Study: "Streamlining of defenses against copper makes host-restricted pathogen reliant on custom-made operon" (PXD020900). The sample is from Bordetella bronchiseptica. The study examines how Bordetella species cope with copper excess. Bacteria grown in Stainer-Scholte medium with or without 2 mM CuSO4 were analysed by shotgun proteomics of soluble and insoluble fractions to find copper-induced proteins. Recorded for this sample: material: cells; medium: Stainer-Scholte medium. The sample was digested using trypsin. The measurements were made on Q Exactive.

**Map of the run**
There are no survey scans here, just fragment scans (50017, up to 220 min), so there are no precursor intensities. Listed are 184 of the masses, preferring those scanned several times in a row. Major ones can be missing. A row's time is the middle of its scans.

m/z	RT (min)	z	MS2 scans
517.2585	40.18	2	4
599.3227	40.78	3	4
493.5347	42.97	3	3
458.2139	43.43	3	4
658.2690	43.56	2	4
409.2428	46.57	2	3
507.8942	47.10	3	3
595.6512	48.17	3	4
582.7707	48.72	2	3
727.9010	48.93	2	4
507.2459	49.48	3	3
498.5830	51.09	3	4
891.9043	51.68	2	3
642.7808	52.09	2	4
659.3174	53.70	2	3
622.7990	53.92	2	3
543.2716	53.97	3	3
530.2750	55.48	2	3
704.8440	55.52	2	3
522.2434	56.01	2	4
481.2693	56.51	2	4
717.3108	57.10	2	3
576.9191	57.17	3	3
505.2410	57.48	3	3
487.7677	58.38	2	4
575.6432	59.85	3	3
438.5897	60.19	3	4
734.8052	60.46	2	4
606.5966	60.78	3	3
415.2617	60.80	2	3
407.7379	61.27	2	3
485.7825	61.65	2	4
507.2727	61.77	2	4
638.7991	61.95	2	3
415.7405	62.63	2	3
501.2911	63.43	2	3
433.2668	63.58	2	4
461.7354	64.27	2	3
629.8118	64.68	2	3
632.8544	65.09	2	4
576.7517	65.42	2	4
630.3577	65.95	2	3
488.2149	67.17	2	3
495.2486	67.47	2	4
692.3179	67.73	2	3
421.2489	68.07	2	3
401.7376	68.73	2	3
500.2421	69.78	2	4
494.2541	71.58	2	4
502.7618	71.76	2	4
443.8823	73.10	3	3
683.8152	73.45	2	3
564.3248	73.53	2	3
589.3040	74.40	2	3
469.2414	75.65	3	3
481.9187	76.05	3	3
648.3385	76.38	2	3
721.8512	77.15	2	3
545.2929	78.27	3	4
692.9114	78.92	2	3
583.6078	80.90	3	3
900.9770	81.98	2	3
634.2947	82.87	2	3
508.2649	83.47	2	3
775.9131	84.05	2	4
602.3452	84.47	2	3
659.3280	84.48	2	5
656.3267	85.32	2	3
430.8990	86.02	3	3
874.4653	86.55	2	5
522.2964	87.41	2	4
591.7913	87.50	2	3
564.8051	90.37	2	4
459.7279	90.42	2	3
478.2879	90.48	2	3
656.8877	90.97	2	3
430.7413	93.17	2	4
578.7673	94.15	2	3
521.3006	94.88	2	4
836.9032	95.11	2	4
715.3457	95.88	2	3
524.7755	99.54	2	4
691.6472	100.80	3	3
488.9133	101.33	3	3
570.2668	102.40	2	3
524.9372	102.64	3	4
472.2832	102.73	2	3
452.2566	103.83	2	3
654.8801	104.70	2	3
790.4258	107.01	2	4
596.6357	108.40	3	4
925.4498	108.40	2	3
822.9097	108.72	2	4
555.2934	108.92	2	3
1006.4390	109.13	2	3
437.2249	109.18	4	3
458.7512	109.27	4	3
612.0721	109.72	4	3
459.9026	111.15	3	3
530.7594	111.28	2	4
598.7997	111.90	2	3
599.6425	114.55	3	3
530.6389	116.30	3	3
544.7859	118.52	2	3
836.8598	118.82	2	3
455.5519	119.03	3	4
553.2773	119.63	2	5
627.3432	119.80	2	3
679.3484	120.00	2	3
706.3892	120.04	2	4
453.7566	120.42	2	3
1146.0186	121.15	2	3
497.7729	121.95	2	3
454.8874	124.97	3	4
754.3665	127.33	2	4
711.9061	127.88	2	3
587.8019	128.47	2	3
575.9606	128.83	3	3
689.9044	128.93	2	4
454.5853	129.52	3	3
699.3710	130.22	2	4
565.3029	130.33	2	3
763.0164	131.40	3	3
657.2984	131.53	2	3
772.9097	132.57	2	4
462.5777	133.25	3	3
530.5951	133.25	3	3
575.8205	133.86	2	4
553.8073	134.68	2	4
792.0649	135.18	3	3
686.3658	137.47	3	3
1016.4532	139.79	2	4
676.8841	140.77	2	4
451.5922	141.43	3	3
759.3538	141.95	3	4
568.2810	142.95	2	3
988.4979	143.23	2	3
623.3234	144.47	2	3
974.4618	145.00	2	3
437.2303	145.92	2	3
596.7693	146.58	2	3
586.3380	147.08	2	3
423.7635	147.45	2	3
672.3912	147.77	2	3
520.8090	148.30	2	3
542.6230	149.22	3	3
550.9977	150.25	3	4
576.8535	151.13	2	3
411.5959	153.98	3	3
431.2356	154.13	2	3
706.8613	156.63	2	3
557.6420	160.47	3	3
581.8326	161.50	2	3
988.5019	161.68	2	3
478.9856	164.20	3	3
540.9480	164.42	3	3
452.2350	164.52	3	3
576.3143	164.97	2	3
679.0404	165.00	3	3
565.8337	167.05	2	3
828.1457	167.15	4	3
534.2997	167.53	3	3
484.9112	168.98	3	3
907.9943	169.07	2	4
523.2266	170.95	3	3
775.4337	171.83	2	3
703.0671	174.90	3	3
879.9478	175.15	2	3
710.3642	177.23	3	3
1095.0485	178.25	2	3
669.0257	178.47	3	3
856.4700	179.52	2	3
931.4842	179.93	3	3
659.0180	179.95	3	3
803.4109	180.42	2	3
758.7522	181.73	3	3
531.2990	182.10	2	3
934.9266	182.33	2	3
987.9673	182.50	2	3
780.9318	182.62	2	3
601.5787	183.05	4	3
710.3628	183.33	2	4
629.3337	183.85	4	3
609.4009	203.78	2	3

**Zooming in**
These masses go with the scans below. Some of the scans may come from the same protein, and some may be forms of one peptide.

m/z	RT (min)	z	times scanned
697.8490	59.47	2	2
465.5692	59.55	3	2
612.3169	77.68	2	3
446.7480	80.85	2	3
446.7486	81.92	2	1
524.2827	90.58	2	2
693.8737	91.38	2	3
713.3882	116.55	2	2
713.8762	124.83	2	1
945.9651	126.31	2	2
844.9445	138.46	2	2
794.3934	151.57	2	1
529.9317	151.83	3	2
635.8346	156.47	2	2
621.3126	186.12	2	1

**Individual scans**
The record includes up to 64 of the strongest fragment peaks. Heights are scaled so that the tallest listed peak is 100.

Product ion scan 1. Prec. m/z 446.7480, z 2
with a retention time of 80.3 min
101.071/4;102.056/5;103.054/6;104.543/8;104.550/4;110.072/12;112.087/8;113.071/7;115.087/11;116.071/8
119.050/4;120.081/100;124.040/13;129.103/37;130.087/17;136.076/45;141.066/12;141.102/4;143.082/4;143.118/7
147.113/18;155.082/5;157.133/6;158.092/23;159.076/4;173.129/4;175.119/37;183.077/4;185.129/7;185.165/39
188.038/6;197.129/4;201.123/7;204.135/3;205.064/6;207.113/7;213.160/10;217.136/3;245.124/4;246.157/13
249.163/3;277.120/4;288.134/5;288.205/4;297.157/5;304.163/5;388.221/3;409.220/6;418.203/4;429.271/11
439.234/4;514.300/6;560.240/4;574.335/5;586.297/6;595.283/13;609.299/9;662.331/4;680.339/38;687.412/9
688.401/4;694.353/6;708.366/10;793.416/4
Annotation:
175.119 y(1)
246.157 y(2)
609.299 y(5)
680.339 y(6)
793.416 y(7)
213.160 b(2)
158.092 y(1)-17
662.331 y(6)-18
185.165 a(2)
102.056 imm(E)
112.087 imm(R-17)
120.081 imm(F)
Possible sequences:
1) VIASFEAR, 0.98
Protein: Glycine--tRNA ligase beta subunit (glyS, A0A0H3LQ89)

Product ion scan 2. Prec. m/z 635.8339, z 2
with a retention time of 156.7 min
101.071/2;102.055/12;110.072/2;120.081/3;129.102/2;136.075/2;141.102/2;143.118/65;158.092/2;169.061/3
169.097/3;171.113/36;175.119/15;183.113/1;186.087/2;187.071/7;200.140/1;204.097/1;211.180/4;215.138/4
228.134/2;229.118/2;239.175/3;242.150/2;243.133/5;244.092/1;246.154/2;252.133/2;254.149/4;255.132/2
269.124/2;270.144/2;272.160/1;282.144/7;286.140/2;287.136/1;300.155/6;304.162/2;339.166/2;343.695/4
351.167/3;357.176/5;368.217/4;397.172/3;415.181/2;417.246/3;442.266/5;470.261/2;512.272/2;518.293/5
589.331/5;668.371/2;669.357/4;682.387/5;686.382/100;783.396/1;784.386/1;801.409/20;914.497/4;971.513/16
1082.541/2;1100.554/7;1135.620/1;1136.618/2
Annotation:
175.119 y(1)
304.162 y(2)
417.246 y(3)
518.293 y(4)
589.331 y(5)
686.382 y(6)
343.695 y(6)^2
801.409 y(7)
914.497 y(8)
971.513 y(9)
1100.554 y(10)
171.113 b(2)
300.155 b(3)
357.176 b(4)
470.261 b(5)
158.092 y(1)-17
287.136 y(2)-17
668.371 y(6)-18
669.357 y(6)-17
783.396 y(7)-18
784.386 y(7)-17
1082.541 y(10)-18
282.144 b(3)-18
339.166 b(4)-18
143.118 a(2)
272.160 a(3)
442.266 a(5)
141.102 PA-28 internal
169.061 EG-18 internal
169.097 PA internal
187.071 EG internal
215.138 TL internal
229.118 LD internal
243.133 LE internal
252.133 PAT-18 internal
270.144 PAT internal
286.140 GLD internal
415.181 EGLD internal
512.272 PATLE internal
102.055 imm(E)
Possible sequences:
1) GLEGLDPATLER, 0.99
Protein: Glycine--tRNA ligase beta subunit (glyS, A0A0H3LQ89)

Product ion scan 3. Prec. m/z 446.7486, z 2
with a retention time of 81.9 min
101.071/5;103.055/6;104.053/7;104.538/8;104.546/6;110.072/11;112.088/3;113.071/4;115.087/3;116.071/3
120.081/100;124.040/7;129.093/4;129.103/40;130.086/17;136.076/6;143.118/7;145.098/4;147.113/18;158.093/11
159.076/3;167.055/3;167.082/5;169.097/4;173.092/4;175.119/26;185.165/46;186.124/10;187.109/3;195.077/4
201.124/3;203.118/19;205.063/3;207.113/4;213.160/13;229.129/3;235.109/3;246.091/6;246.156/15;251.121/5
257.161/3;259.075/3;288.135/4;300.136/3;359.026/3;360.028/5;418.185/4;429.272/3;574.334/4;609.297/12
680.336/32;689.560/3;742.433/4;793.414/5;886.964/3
Same precursor as scan 1, but 2 min later. The peaks in common include scan 1's b(2), y(1), y(2), y(5), y(6) and y(7).
Annotation:
175.119 y(1)
246.156 y(2)
609.297 y(5)
680.336 y(6)
793.414 y(7)
213.160 b(2)
158.093 y(1)-17
229.129 y(2)-17
185.165 a(2)
159.076 AS internal
207.113 SF-28 internal
235.109 SF internal
112.088 imm(R-17)
120.081 imm(F)
Possible sequences:
1) VIASFEAR, 0.99
Protein: Glycine--tRNA ligase beta subunit (glyS, A0A0H3LQ89)

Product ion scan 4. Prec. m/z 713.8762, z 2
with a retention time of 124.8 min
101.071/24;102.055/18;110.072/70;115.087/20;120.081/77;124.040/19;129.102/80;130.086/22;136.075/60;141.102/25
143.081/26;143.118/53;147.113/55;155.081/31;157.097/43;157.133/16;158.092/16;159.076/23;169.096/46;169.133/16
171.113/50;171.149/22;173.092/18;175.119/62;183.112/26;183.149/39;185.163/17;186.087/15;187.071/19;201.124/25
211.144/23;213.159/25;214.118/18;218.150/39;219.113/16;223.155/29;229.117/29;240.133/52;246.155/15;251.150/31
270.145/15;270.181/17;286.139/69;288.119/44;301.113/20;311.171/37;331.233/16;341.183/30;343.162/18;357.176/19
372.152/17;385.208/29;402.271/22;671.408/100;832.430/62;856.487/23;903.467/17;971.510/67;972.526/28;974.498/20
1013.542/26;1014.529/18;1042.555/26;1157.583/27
Annotation:
147.113 y(1)
218.150 y(2)
331.233 y(3)
402.271 y(4)
671.408 y(7)
856.487 y(9)
971.510 y(10)
1042.555 y(11)
1157.583 y(12)
157.097 b(2)
270.181 b(3)
385.208 b(4)
130.086 y(1)-17
201.124 y(2)-17
129.102 a(2)
270.145 PTA internal
286.139 GLD internal
301.113 N(+0.98)GQ internal
341.183 PTAA internal
357.176 GLDA internal
372.152 AN(+0.98)GQ internal
101.071 imm(Q)
Possible sequences:
1) VGLDAN(+0.98)GQPTAALAK, 0.99
Protein: Glycine--tRNA ligase beta subunit (glyS, A0A0H3LQ89)

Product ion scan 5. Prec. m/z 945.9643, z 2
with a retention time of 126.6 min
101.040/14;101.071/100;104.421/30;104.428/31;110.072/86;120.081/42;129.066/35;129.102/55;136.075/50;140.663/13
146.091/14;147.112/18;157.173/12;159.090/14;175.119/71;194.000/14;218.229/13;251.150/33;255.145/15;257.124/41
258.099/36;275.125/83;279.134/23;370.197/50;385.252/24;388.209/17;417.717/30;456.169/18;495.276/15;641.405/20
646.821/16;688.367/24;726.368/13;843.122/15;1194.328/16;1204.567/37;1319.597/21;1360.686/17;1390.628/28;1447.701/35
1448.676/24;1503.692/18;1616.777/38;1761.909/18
Annotation:
175.119 y(1)
688.367 y(6)
1204.567 y(11)
1319.597 y(12)
1390.628 y(13)
275.125 b(2)
388.209 b(3)
1447.701 b(13)
255.145 y(2)-17
370.197 b(3)-18
726.368 b(7)-18
110.072 imm(H)
120.081 imm(F)
Possible sequences:
1) HHLLADGC(+57.02)AVEPFATPR, 0.99
Protein: Glycine--tRNA ligase beta subunit (glyS, A0A0H3LQ89)

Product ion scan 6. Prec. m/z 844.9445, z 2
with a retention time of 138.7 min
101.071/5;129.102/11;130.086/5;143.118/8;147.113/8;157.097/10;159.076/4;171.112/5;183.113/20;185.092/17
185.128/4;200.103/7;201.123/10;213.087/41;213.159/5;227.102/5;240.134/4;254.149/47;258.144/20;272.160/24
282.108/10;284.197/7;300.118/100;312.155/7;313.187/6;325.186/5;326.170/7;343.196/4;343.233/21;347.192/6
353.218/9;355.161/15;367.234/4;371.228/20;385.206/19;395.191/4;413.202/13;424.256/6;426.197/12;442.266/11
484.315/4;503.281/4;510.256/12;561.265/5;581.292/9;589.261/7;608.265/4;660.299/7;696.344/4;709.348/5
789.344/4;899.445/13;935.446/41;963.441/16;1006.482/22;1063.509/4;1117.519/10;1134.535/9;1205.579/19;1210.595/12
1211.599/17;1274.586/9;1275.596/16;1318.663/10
Annotation:
147.113 y(1)
347.192 y(3)
510.256 y(4)
581.292 y(5)
709.348 y(6)
935.446 y(8)
1006.482 y(9)
1134.535 y(10)
1205.579 y(11)
1318.663 y(12)
201.123 b(2)
272.160 b(3)
371.228 b(4)
484.315 b(5)
129.102 y(1)-18
130.086 y(1)-17
258.144 y(2)-18
1117.519 y(10)-17
183.113 b(2)-18
254.149 b(3)-18
353.218 b(4)-18
343.233 a(4)
284.197 AVL internal
313.187 LAQ internal
355.161 PEQ internal
426.197 QAPE internal
589.261 PEQAY internal
660.299 PEQAYA internal
101.071 imm(Q)
Possible sequences:
1) LSAVLAQAPEQAYAEK, 0.99
Protein: Glycine--tRNA ligase beta subunit (glyS, A0A0H3LQ89)
Probably mixed in: SPDLPDVPTM(+15.99)DEAGVK (2+, m/z 843.90): b(2) 185.092, b(3) 300.118, b(4) 413.202, y(5) 503.281, y(9) 963.441, y(12) 1274.586

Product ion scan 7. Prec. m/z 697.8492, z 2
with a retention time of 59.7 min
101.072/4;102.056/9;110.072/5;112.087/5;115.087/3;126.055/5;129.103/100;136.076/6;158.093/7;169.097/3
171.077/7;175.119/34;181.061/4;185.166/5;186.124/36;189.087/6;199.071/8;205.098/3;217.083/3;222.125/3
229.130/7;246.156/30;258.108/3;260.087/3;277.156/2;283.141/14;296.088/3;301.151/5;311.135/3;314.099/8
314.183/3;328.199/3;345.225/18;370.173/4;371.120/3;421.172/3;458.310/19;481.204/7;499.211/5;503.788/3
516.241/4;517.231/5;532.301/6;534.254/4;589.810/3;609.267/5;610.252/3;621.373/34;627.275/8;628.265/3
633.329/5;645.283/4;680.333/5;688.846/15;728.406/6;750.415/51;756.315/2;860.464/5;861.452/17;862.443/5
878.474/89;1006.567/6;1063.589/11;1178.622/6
Annotation:
175.119 y(1)
246.156 y(2)
345.225 y(3)
458.310 y(4)
621.373 y(5)
750.415 y(6)
878.474 y(7)
1006.567 y(8)
503.788 y(8)^2
1063.589 y(9)
532.301 y(9)^2
1178.622 y(10)
589.810 y(10)^2
633.329 y(11)^2
217.083 b(2)
517.231 b(5)
645.283 b(6)
158.093 y(1)-17
229.130 y(2)-17
328.199 y(3)-17
860.464 y(7)-18
861.452 y(7)-17
199.071 b(2)-18
314.099 b(3)-18
371.120 b(4)-18
499.211 b(5)-18
627.275 b(6)-18
628.265 b(6)-17
756.315 b(7)-18
102.056 a(1)
189.087 a(2)
688.846 precursor-18^2
186.124 GK internal
258.108 QE internal
260.087 SDG internal
277.156 YL internal
301.151 DGK internal
314.183 GKQ internal
421.172 QEY internal
534.254 QEYL internal
101.072 imm(Q)
112.087 imm(R-17)
136.076 imm(Y)
Possible sequences:
1) ESDGKQEYLVAR, 0.99
Protein: Glycine--tRNA ligase beta subunit (glyS, A0A0H3LQ89)

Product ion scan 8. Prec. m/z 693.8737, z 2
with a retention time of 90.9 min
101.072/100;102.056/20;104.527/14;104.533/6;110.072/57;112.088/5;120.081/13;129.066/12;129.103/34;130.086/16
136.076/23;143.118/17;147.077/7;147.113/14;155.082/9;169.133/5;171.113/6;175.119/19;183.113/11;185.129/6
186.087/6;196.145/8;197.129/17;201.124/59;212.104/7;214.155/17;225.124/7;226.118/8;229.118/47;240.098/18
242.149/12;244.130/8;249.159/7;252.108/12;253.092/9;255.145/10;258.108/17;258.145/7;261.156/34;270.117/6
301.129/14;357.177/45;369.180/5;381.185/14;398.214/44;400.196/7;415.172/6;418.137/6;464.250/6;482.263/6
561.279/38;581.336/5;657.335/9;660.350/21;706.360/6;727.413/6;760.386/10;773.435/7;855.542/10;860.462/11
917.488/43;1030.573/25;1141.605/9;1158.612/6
Annotation:
147.113 y(1)
261.156 y(2)
398.214 y(3)
561.279 y(4)
660.350 y(5)
773.435 y(6)
860.462 y(7)
917.488 y(8)
1030.573 y(9)
229.118 b(2)
357.177 b(3)
129.103 y(1)-18
130.086 y(1)-17
244.130 y(2)-17
381.185 y(3)-17
1141.605 y(10)-17
201.124 a(2)
143.118 LG-28 internal
171.113 LG internal
214.155 QL-28 internal
240.098 EQ-18 internal
242.149 QL internal
252.108 HN internal
258.108 EQ internal
258.145 LGS internal
301.129 YH internal
400.196 VYH internal
415.172 YHN internal
101.072 imm(Q)
102.056 imm(E)
110.072 imm(H)
136.076 imm(Y)
Possible sequences:
1) VEQLGSIVYHNK, 0.99
Protein: Glycine--tRNA ligase beta subunit (glyS, A0A0H3LQ89)

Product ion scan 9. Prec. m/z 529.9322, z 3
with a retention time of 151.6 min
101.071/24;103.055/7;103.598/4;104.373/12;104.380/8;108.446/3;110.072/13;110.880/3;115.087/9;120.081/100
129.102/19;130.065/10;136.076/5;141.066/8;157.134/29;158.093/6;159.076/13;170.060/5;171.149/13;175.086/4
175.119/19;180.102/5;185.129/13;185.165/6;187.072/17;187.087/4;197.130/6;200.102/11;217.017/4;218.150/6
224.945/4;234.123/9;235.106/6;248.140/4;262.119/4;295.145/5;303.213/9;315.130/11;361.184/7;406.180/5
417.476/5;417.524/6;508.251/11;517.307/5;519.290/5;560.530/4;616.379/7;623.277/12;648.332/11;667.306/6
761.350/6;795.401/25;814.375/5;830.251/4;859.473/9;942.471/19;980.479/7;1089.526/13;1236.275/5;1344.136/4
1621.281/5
Annotation:
303.213 y(2)
519.290 y(4)
648.332 y(5)
795.401 y(6)
942.471 y(7)
1089.526 y(8)
185.129 b(2)
129.102 y(1)-18
157.134 a(2)
315.130 DAQ internal
101.071 imm(Q)
120.081 imm(F)
Possible sequences:
1) LADAQFFFETDRK, 0.99
Protein: Glycine--tRNA ligase beta subunit (glyS, A0A0H3LQ89)

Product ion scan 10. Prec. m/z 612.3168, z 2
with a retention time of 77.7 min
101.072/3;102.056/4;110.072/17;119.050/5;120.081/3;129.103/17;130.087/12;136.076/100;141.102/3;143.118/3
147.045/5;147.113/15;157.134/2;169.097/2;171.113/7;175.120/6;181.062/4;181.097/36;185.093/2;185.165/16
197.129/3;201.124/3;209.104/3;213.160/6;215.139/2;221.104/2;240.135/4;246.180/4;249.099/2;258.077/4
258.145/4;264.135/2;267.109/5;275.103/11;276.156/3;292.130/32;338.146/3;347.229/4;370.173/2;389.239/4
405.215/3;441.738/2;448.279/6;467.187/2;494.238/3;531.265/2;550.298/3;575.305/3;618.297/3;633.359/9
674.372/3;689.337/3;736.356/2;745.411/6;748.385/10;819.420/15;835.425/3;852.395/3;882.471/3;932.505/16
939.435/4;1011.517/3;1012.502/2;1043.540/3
Annotation:
147.113 y(1)
246.180 y(2)
347.229 y(3)
448.279 y(4)
633.359 y(6)
748.385 y(7)
819.420 y(8)
932.505 y(9)
292.130 b(2)
405.215 b(3)
129.103 y(1)-18
130.087 y(1)-17
1043.540 y(10)-17
275.103 b(2)-17
264.135 a(2)
201.124 TV internal
101.072 imm(Q)
136.076 imm(Y)
Possible sequences:
1) YQLADGQTTVK, 0.99
Protein: Glycine--tRNA ligase beta subunit (glyS, A0A0H3LQ89)

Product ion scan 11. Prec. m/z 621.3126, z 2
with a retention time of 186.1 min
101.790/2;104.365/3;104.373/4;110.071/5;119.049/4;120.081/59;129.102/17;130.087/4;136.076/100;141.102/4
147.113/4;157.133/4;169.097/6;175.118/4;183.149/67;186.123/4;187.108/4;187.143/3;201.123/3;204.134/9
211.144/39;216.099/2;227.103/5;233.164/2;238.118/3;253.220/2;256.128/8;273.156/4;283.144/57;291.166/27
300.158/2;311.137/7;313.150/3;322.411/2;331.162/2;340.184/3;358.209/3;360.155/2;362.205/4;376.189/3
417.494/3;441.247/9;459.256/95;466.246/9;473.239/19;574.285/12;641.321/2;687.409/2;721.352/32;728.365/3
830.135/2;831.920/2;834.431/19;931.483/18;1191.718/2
Annotation:
147.113 y(1)
204.134 y(2)
291.166 y(3)
362.205 y(4)
459.256 y(5)
574.285 y(6)
721.352 y(7)
834.431 y(8)
931.483 y(9)
466.246 y(9)^2
311.137 b(2)
129.102 y(1)-18
130.087 y(1)-17
186.123 y(2)-18
187.108 y(2)-17
273.156 y(3)-18
441.247 y(5)-18
283.144 a(2)
141.102 PA-28 internal
169.097 PA internal
183.149 PL-28 internal
211.144 PL internal
216.099 ASG internal
238.118 PAS-18 internal
256.128 PAS internal
313.150 PASG internal
358.209 FPL internal
360.155 FDP internal
376.189 LFD internal
473.239 PLFD internal
120.081 imm(F)
136.076 imm(Y)
Possible sequences:
1) YFPLFDPASGK, 0.99
Protein: Glycine--tRNA ligase beta subunit (glyS, A0A0H3LQ89)

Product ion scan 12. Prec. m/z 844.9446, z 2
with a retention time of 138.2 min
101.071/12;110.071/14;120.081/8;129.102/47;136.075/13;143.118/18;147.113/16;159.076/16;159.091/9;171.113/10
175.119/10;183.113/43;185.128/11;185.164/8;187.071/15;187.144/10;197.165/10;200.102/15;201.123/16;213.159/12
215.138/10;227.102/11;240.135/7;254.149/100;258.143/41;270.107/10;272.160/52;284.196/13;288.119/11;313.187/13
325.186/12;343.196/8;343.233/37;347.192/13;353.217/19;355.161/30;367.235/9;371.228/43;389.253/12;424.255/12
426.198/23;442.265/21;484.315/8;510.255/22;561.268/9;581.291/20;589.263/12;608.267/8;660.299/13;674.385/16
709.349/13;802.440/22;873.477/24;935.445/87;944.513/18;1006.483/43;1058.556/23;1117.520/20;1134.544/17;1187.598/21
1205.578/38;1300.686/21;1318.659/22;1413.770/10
Same precursor as scan 6. Recurring here: scan 6's y(4), y(5), y(6), y(8), y(9), y(10), y(11) and y(12).
Annotation:
147.113 y(1)
347.192 y(3)
510.255 y(4)
581.291 y(5)
709.349 y(6)
935.445 y(8)
1006.483 y(9)
1134.544 y(10)
1205.578 y(11)
1318.659 y(12)
201.123 b(2)
272.160 b(3)
371.228 b(4)
484.315 b(5)
129.102 y(1)-18
258.143 y(2)-18
1117.520 y(10)-17
183.113 b(2)-18
254.149 b(3)-18
353.217 b(4)-18
343.233 a(4)
143.118 AV-28 internal
159.076 SA internal
171.113 AV internal
185.128 LA internal
185.164 VL-28 internal
200.102 AQ internal
213.159 VL internal
227.102 PE internal
284.196 AVL internal
313.187 LAQ internal
355.161 PEQ internal
426.198 QAPE internal
589.263 PEQAY internal
660.299 PEQAYA internal
101.071 imm(Q)
136.075 imm(Y)
Possible sequences:
1) LSAVLAQAPEQAYAEK, 0.99
Protein: Glycine--tRNA ligase beta subunit (glyS, A0A0H3LQ89)
Probably mixed in: KFILENAAGAPTLTSR (2+, m/z 844.97): y(1) 175.119, b(3) 389.253, y(6) 674.385, y(8) 802.440, y(9) 873.477, b(9) 944.513, y(11) 1058.556, y(12) 1187.598, y(13) 1300.686, y(14) 1413.770

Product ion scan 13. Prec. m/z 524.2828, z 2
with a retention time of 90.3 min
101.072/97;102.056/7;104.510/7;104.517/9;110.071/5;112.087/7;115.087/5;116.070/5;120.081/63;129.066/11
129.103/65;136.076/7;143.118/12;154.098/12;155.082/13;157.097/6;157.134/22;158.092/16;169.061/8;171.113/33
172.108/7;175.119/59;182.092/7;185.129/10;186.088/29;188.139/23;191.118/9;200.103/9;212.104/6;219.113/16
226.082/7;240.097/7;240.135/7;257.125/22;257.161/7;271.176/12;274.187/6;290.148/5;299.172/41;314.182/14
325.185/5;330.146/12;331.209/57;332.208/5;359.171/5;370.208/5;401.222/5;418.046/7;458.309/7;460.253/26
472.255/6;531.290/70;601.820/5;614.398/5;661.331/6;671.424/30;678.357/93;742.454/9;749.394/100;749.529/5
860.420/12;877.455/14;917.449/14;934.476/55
Annotation:
175.119 y(1)
274.187 y(2)
331.209 y(3)
460.253 y(4)
531.290 y(5)
678.357 y(6)
749.394 y(7)
877.455 y(8)
934.476 y(9)
171.113 b(2)
299.172 b(3)
370.208 b(4)
158.092 y(1)-17
257.161 y(2)-17
314.182 y(3)-17
661.331 y(6)-17
860.420 y(8)-17
917.449 y(9)-17
143.118 a(2)
271.176 a(3)
129.103 GV-28 internal
157.097 GV internal
172.108 QA-28 internal
186.088 GQ internal
191.118 AF-28 internal
200.103 QA internal
219.113 AF internal
257.125 GQA internal
290.148 AFA internal
101.072 imm(Q)
102.056 imm(E)
112.087 imm(R-17)
120.081 imm(F)
Possible sequences:
1) LGQAFAEGVR, 0.99
Protein: Glycine--tRNA ligase beta subunit (glyS, A0A0H3LQ89)

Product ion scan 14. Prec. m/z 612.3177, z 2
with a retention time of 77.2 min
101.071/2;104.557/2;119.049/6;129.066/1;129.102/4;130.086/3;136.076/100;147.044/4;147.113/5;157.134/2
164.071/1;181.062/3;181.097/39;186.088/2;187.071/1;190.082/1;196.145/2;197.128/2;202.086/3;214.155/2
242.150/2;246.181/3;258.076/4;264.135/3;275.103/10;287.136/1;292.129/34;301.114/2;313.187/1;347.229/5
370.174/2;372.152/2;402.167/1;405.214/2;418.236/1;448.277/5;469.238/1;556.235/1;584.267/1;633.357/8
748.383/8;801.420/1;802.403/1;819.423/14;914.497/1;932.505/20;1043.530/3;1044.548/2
The same precursor as scan 10. Shared peaks include scan 10's y(1), y(2), y(3), y(4), y(6), y(7), y(8) and y(9).
Annotation:
147.113 y(1)
246.181 y(2)
347.229 y(3)
448.277 y(4)
633.357 y(6)
748.383 y(7)
819.423 y(8)
932.505 y(9)
292.129 b(2)
405.214 b(3)
129.102 y(1)-18
130.086 y(1)-17
914.497 y(9)-18
1043.530 y(10)-17
275.103 b(2)-17
264.135 a(2)
186.088 GQ internal
187.071 AD internal
214.155 QL-28 internal
242.150 QL internal
287.136 GQT internal
301.114 DGQ internal
313.187 QLA internal
372.152 ADGQ internal
101.071 imm(Q)
136.076 imm(Y)
Possible sequences:
1) YQLADGQTTVK, 0.99
Protein: Glycine--tRNA ligase beta subunit (glyS, A0A0H3LQ89)

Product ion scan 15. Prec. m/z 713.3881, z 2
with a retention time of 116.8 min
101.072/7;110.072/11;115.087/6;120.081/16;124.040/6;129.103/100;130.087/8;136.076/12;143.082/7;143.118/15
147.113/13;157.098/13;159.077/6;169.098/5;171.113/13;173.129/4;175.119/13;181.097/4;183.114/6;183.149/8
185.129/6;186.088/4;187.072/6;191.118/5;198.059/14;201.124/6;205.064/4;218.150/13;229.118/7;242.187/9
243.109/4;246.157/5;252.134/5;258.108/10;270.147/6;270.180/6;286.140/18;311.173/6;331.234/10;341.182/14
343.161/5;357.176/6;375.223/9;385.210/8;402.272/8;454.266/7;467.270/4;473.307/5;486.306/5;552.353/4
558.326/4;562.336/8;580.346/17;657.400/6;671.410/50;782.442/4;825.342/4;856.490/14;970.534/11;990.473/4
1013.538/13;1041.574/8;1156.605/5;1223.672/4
Against scan 4, the neutral mass is about 0.98 Da lighter. Recurring here: scan 4's b(3), b(4), y(1), y(2), y(3), y(4), y(7) and y(9). Shifted by that mass: that scan's y(10) to 970.534, y(11) to 1041.574, y(12) to 1156.605.
Annotation:
147.113 y(1)
218.150 y(2)
331.234 y(3)
402.272 y(4)
473.307 y(5)
671.410 y(7)
856.490 y(9)
970.534 y(10)
1041.574 y(11)
1156.605 y(12)
157.098 b(2)
270.180 b(3)
385.210 b(4)
130.087 y(1)-17
201.124 y(2)-17
782.442 y(8)-17
129.103 a(2)
242.187 a(3)
115.087 AA-28 internal
143.082 AA internal
143.118 GL-28 internal
159.077 DA-28 internal
171.113 GL internal
185.129 AL internal
186.088 AN internal
187.072 DA internal
229.118 LD internal
243.109 ANG internal
252.134 PTA-18 internal
270.147 PTA internal
286.140 GLD internal
341.182 PTAA internal
357.176 GLDA internal
454.266 PTAAL internal
101.072 imm(Q)
Possible sequences:
1) VGLDANGQPTAALAK, 0.99
Protein: Glycine--tRNA ligase beta subunit (glyS, A0A0H3LQ89)

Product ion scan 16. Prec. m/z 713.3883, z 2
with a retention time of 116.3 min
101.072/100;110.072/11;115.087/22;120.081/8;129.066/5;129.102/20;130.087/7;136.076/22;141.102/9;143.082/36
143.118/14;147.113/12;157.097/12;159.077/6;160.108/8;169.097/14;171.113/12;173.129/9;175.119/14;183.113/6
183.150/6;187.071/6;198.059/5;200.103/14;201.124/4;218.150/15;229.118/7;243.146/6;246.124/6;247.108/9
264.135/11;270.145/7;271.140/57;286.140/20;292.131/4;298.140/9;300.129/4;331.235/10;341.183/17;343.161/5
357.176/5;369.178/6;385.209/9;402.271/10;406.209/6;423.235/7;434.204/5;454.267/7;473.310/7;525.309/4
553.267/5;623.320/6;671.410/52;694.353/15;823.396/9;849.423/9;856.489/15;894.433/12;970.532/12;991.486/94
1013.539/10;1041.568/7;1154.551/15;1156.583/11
The same precursor as scan 15. Recurring here: scan 15's y(2), y(3), y(4), y(5), y(7), y(9), y(10) and y(11).
Annotation:
147.113 y(1)
218.150 y(2)
331.235 y(3)
402.271 y(4)
473.310 y(5)
671.410 y(7)
856.489 y(9)
970.532 y(10)
1041.568 y(11)
157.097 b(2)
385.209 b(4)
130.087 y(1)-17
201.124 y(2)-17
553.267 b(6)-17
129.102 a(2)
270.145 PTA internal
286.140 GLD internal
300.129 NGQ internal
341.183 PTAA internal
357.176 GLDA internal
454.267 PTAAL internal
101.072 imm(Q)
Possible sequences:
1) VGLDANGQPTAALAK, 0.99
Protein: Glycine--tRNA ligase beta subunit (glyS, A0A0H3LQ89)

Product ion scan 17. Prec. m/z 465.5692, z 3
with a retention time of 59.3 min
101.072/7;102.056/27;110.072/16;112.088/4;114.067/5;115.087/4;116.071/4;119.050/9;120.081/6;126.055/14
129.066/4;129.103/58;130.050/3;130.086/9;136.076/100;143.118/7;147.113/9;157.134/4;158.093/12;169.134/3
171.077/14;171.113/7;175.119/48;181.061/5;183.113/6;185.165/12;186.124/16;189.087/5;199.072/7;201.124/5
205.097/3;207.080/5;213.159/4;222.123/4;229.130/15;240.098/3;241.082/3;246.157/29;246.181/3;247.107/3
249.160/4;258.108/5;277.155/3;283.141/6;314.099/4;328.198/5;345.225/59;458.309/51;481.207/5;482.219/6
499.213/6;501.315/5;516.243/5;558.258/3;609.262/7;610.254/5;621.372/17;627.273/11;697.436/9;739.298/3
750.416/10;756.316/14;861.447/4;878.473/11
The same neutral mass as scan 7, at another charge and at about the same time. The peaks in common include scan 7's y(1), y(2), y(3), y(4), y(5), y(6) and y(7).
Annotation:
175.119 y(1)
246.157 y(2)
345.225 y(3)
458.309 y(4)
621.372 y(5)
750.416 y(6)
878.473 y(7)
158.093 y(1)-17
229.130 y(2)-17
328.198 y(3)-17
861.447 y(7)-17
199.072 b(2)-18
314.099 b(3)-18
499.213 b(5)-18
627.273 b(6)-18
756.316 b(7)-18
102.056 a(1)
189.087 a(2)
143.118 VA-28 internal
171.113 VA internal
185.165 LV-28 internal
186.124 GK internal
213.159 LV internal
240.098 QE-18 internal
249.160 YL-28 internal
258.108 QE internal
277.155 YL internal
101.072 imm(Q)
112.088 imm(R-17)
136.076 imm(Y)
Possible sequences:
1) ESDGKQEYLVAR, 0.99
Protein: Glycine--tRNA ligase beta subunit (glyS, A0A0H3LQ89)

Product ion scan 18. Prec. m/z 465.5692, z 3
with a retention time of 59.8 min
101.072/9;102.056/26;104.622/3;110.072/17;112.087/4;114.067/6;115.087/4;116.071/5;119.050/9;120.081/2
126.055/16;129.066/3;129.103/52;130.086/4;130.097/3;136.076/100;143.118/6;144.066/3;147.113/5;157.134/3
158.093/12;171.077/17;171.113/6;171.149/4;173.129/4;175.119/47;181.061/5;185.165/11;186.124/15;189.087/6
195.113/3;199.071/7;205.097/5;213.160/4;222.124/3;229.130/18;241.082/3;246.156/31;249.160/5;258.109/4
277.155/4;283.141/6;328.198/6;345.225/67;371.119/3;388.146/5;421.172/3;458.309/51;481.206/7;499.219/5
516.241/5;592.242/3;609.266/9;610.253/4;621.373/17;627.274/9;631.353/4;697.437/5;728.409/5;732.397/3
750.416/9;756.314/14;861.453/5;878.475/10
The same precursor as scan 17. Shared peaks include scan 17's y(1), y(2), y(3), y(4), y(5), y(6) and y(7).
Annotation:
175.119 y(1)
246.156 y(2)
345.225 y(3)
458.309 y(4)
621.373 y(5)
750.416 y(6)
878.475 y(7)
158.093 y(1)-17
229.130 y(2)-17
328.198 y(3)-17
861.453 y(7)-17
199.071 b(2)-18
371.119 b(4)-18
499.219 b(5)-18
627.274 b(6)-18
756.314 b(7)-18
102.056 a(1)
189.087 a(2)
143.118 VA-28 internal
171.113 VA internal
185.165 LV-28 internal
186.124 GK internal
213.160 LV internal
249.160 YL-28 internal
258.109 QE internal
277.155 YL internal
421.172 QEY internal
101.072 imm(Q)
112.087 imm(R-17)
136.076 imm(Y)
Possible sequences:
1) ESDGKQEYLVAR, 0.99
Protein: Glycine--tRNA ligase beta subunit (glyS, A0A0H3LQ89)

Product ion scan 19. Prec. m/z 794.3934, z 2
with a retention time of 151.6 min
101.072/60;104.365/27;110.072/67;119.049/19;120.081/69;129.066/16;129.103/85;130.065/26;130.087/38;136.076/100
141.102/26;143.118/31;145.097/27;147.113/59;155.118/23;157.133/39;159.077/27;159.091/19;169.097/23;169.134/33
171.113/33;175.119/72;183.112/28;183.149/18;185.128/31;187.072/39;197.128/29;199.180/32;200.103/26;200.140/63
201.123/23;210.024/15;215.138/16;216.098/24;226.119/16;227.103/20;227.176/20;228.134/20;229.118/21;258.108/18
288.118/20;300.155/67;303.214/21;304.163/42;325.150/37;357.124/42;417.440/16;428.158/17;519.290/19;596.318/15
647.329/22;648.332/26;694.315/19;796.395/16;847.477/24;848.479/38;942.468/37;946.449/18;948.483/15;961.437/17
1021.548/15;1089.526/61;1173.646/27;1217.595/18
Same neutral mass as scan 9, at another charge and at about the same time. The peaks in common include that scan's b(2), y(2), y(4), y(5) and y(7).
Annotation:
147.113 y(1)
303.214 y(2)
519.290 y(4)
648.332 y(5)
942.468 y(7)
1217.595 y(9)
185.128 b(2)
300.155 b(3)
129.103 y(1)-18
130.087 y(1)-17
157.133 a(2)
258.108 ADA internal
101.072 imm(Q)
120.081 imm(F)
Possible sequences:
1) LADAQFFFETDRK, 0.99
Protein: Glycine--tRNA ligase beta subunit (glyS, A0A0H3LQ89)

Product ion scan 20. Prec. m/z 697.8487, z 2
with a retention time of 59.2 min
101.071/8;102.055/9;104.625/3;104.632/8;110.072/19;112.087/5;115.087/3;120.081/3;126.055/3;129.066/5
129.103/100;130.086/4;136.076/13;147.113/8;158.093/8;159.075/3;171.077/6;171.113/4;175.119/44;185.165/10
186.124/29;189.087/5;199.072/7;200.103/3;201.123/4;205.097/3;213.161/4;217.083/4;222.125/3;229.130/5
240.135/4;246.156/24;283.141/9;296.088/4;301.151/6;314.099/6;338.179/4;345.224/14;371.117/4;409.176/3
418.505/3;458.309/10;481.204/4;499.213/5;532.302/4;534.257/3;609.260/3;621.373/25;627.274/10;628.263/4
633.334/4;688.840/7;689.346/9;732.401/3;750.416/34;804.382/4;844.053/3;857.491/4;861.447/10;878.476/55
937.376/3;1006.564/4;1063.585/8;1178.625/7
Same precursor as scan 7. Recurring here: that scan's y(5), y(6), y(7), y(8), y(9), y(9)^2, y(10) and y(11)^2.
Annotation:
175.119 y(1)
246.156 y(2)
345.224 y(3)
458.309 y(4)
621.373 y(5)
750.416 y(6)
878.476 y(7)
1006.564 y(8)
1063.585 y(9)
532.302 y(9)^2
1178.625 y(10)
633.334 y(11)^2
217.083 b(2)
158.093 y(1)-17
229.130 y(2)-17
732.401 y(6)-18
861.447 y(7)-17
199.072 b(2)-18
314.099 b(3)-18
371.117 b(4)-18
499.213 b(5)-18
627.274 b(6)-18
628.263 b(6)-17
102.055 a(1)
189.087 a(2)
688.840 precursor-18^2
689.346 precursor-17^2
171.113 VA internal
185.165 LV-28 internal
186.124 GK internal
213.161 LV internal
301.151 DGK internal
534.257 QEYL internal
101.071 imm(Q)
112.087 imm(R-17)
136.076 imm(Y)
Possible sequences:
1) ESDGKQEYLVAR, 0.99
Protein: Glycine--tRNA ligase beta subunit (glyS, A0A0H3LQ89)

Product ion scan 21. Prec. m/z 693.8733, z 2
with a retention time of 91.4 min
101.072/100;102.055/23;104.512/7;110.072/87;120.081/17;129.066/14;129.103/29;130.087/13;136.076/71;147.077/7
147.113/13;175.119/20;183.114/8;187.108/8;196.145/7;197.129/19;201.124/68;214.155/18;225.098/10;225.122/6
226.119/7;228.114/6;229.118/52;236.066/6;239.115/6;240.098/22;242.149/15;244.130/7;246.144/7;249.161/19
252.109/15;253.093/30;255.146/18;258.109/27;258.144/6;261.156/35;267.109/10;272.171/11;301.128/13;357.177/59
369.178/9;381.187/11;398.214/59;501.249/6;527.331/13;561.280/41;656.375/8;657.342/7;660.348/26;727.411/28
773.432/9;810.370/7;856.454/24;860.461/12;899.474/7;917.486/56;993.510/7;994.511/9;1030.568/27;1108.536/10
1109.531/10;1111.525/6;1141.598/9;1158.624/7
Same precursor as scan 8. Recurring here: that scan's y(2), y(3), y(4), y(5), y(6), y(7), y(8) and y(9).
Annotation:
147.113 y(1)
261.156 y(2)
398.214 y(3)
561.280 y(4)
660.348 y(5)
773.432 y(6)
860.461 y(7)
917.486 y(8)
1030.568 y(9)
1158.624 y(10)
229.118 b(2)
357.177 b(3)
129.103 y(1)-18
130.087 y(1)-17
244.130 y(2)-17
381.187 y(3)-17
899.474 y(8)-18
1141.598 y(10)-17
201.124 a(2)
214.155 QL-28 internal
240.098 EQ-18 internal
242.149 QL internal
252.109 HN internal
258.109 EQ internal
258.144 LGS internal
301.128 YH internal
101.072 imm(Q)
102.055 imm(E)
110.072 imm(H)
136.076 imm(Y)
Possible sequences:
1) VEQLGSIVYHNK, 0.99
Protein: Glycine--tRNA ligase beta subunit (glyS, A0A0H3LQ89)

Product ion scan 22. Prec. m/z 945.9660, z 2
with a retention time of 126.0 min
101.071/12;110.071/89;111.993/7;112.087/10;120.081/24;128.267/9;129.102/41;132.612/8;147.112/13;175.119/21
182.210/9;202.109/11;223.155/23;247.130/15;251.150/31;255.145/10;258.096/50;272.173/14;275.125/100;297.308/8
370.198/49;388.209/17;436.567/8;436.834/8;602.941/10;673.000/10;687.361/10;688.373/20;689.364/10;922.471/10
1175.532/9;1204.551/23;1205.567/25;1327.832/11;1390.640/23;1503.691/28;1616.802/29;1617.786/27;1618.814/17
Same precursor as scan 5. Shared peaks include scan 5's b(2), b(3), y(1), y(6) and y(13).
Annotation:
175.119 y(1)
272.173 y(2)
688.373 y(6)
1390.640 y(13)
1616.802 y(15)
275.125 b(2)
388.209 b(3)
687.361 b(6)
255.145 y(2)-17
370.198 b(3)-18
247.130 a(2)
223.155 HL-28 internal
251.150 HL internal
110.071 imm(H)
112.087 imm(R-17)
120.081 imm(F)
Possible sequences:
1) HHLLADGC(+57.02)AVEPFATPR, 0.90
Protein: Glycine--tRNA ligase beta subunit (glyS, A0A0H3LQ89)

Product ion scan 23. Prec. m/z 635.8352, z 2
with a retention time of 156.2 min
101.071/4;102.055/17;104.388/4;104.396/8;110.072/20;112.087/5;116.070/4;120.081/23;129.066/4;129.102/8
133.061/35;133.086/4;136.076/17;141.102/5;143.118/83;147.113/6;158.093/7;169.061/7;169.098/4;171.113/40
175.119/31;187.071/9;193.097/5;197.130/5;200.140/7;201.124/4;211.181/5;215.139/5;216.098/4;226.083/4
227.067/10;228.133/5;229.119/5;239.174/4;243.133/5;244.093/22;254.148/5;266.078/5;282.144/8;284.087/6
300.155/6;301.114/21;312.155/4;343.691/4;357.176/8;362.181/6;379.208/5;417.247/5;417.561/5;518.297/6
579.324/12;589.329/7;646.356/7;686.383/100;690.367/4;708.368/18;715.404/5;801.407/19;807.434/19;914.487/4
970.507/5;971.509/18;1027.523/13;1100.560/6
The same precursor as scan 2. Recurring here: that scan's y(4), y(5), y(6), y(6)^2, y(7), y(8), y(9) and y(10).
Annotation:
175.119 y(1)
417.247 y(3)
518.297 y(4)
589.329 y(5)
686.383 y(6)
343.691 y(6)^2
801.407 y(7)
914.487 y(8)
971.509 y(9)
1100.560 y(10)
171.113 b(2)
300.155 b(3)
357.176 b(4)
158.093 y(1)-17
282.144 b(3)-18
143.118 a(2)
141.102 PA-28 internal
169.061 EG-18 internal
169.098 PA internal
187.071 EG internal
197.130 TL-18 internal
201.124 LD-28 internal
215.139 TL internal
229.119 LD internal
243.133 LE internal
102.055 imm(E)
112.087 imm(R-17)
Possible sequences:
1) GLEGLDPATLER, 0.99
Protein: Glycine--tRNA ligase beta subunit (glyS, A0A0H3LQ89)
Probably mixed in: DQGYVETVFGR (2+, m/z 635.81): b(2) 244.093, b(3) 301.114, y(3) 379.208, y(5) 579.324, y(6) 708.368, y(7) 807.434, y(9) 1027.523

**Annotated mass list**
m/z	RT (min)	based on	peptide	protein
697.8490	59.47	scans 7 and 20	ESDGKQEYLVAR	glyS
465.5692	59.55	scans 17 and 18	ESDGKQEYLVAR	glyS
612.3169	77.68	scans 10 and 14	YQLADGQTTVK	glyS
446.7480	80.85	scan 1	VIASFEAR	glyS
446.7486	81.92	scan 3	VIASFEAR	glyS
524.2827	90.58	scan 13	LGQAFAEGVR	glyS
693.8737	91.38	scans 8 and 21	VEQLGSIVYHNK	glyS
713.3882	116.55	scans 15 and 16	VGLDANGQPTAALAK	glyS
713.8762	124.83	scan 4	VGLDAN(+0.98)GQPTAALAK	glyS
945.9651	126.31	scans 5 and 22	HHLLADGC(+57.02)AVEPFATPR	glyS
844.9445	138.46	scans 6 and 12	LSAVLAQAPEQAYAEK	glyS
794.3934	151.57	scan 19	LADAQFFFETDRK	glyS
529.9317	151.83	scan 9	LADAQFFFETDRK	glyS
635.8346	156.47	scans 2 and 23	GLEGLDPATLER	glyS
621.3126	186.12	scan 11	YFPLFDPASGK	glyS

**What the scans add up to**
- Scans 1, 2, 3, 4, 5, 6, 7, 8, 9, 10, 11, 12, 13, 14, 15, 16, 17, 18, 19, 20, 21, 22 and 23: 11 peptides of Glycine--tRNA ligase beta subunit (glyS, A0A0H3LQ89). These scans cover residues 25-34, 40-56, 62-77, 83-97, 103-126, 157-167, 226-233, 301-311, 342-354 and 361-372 of its 712 residues.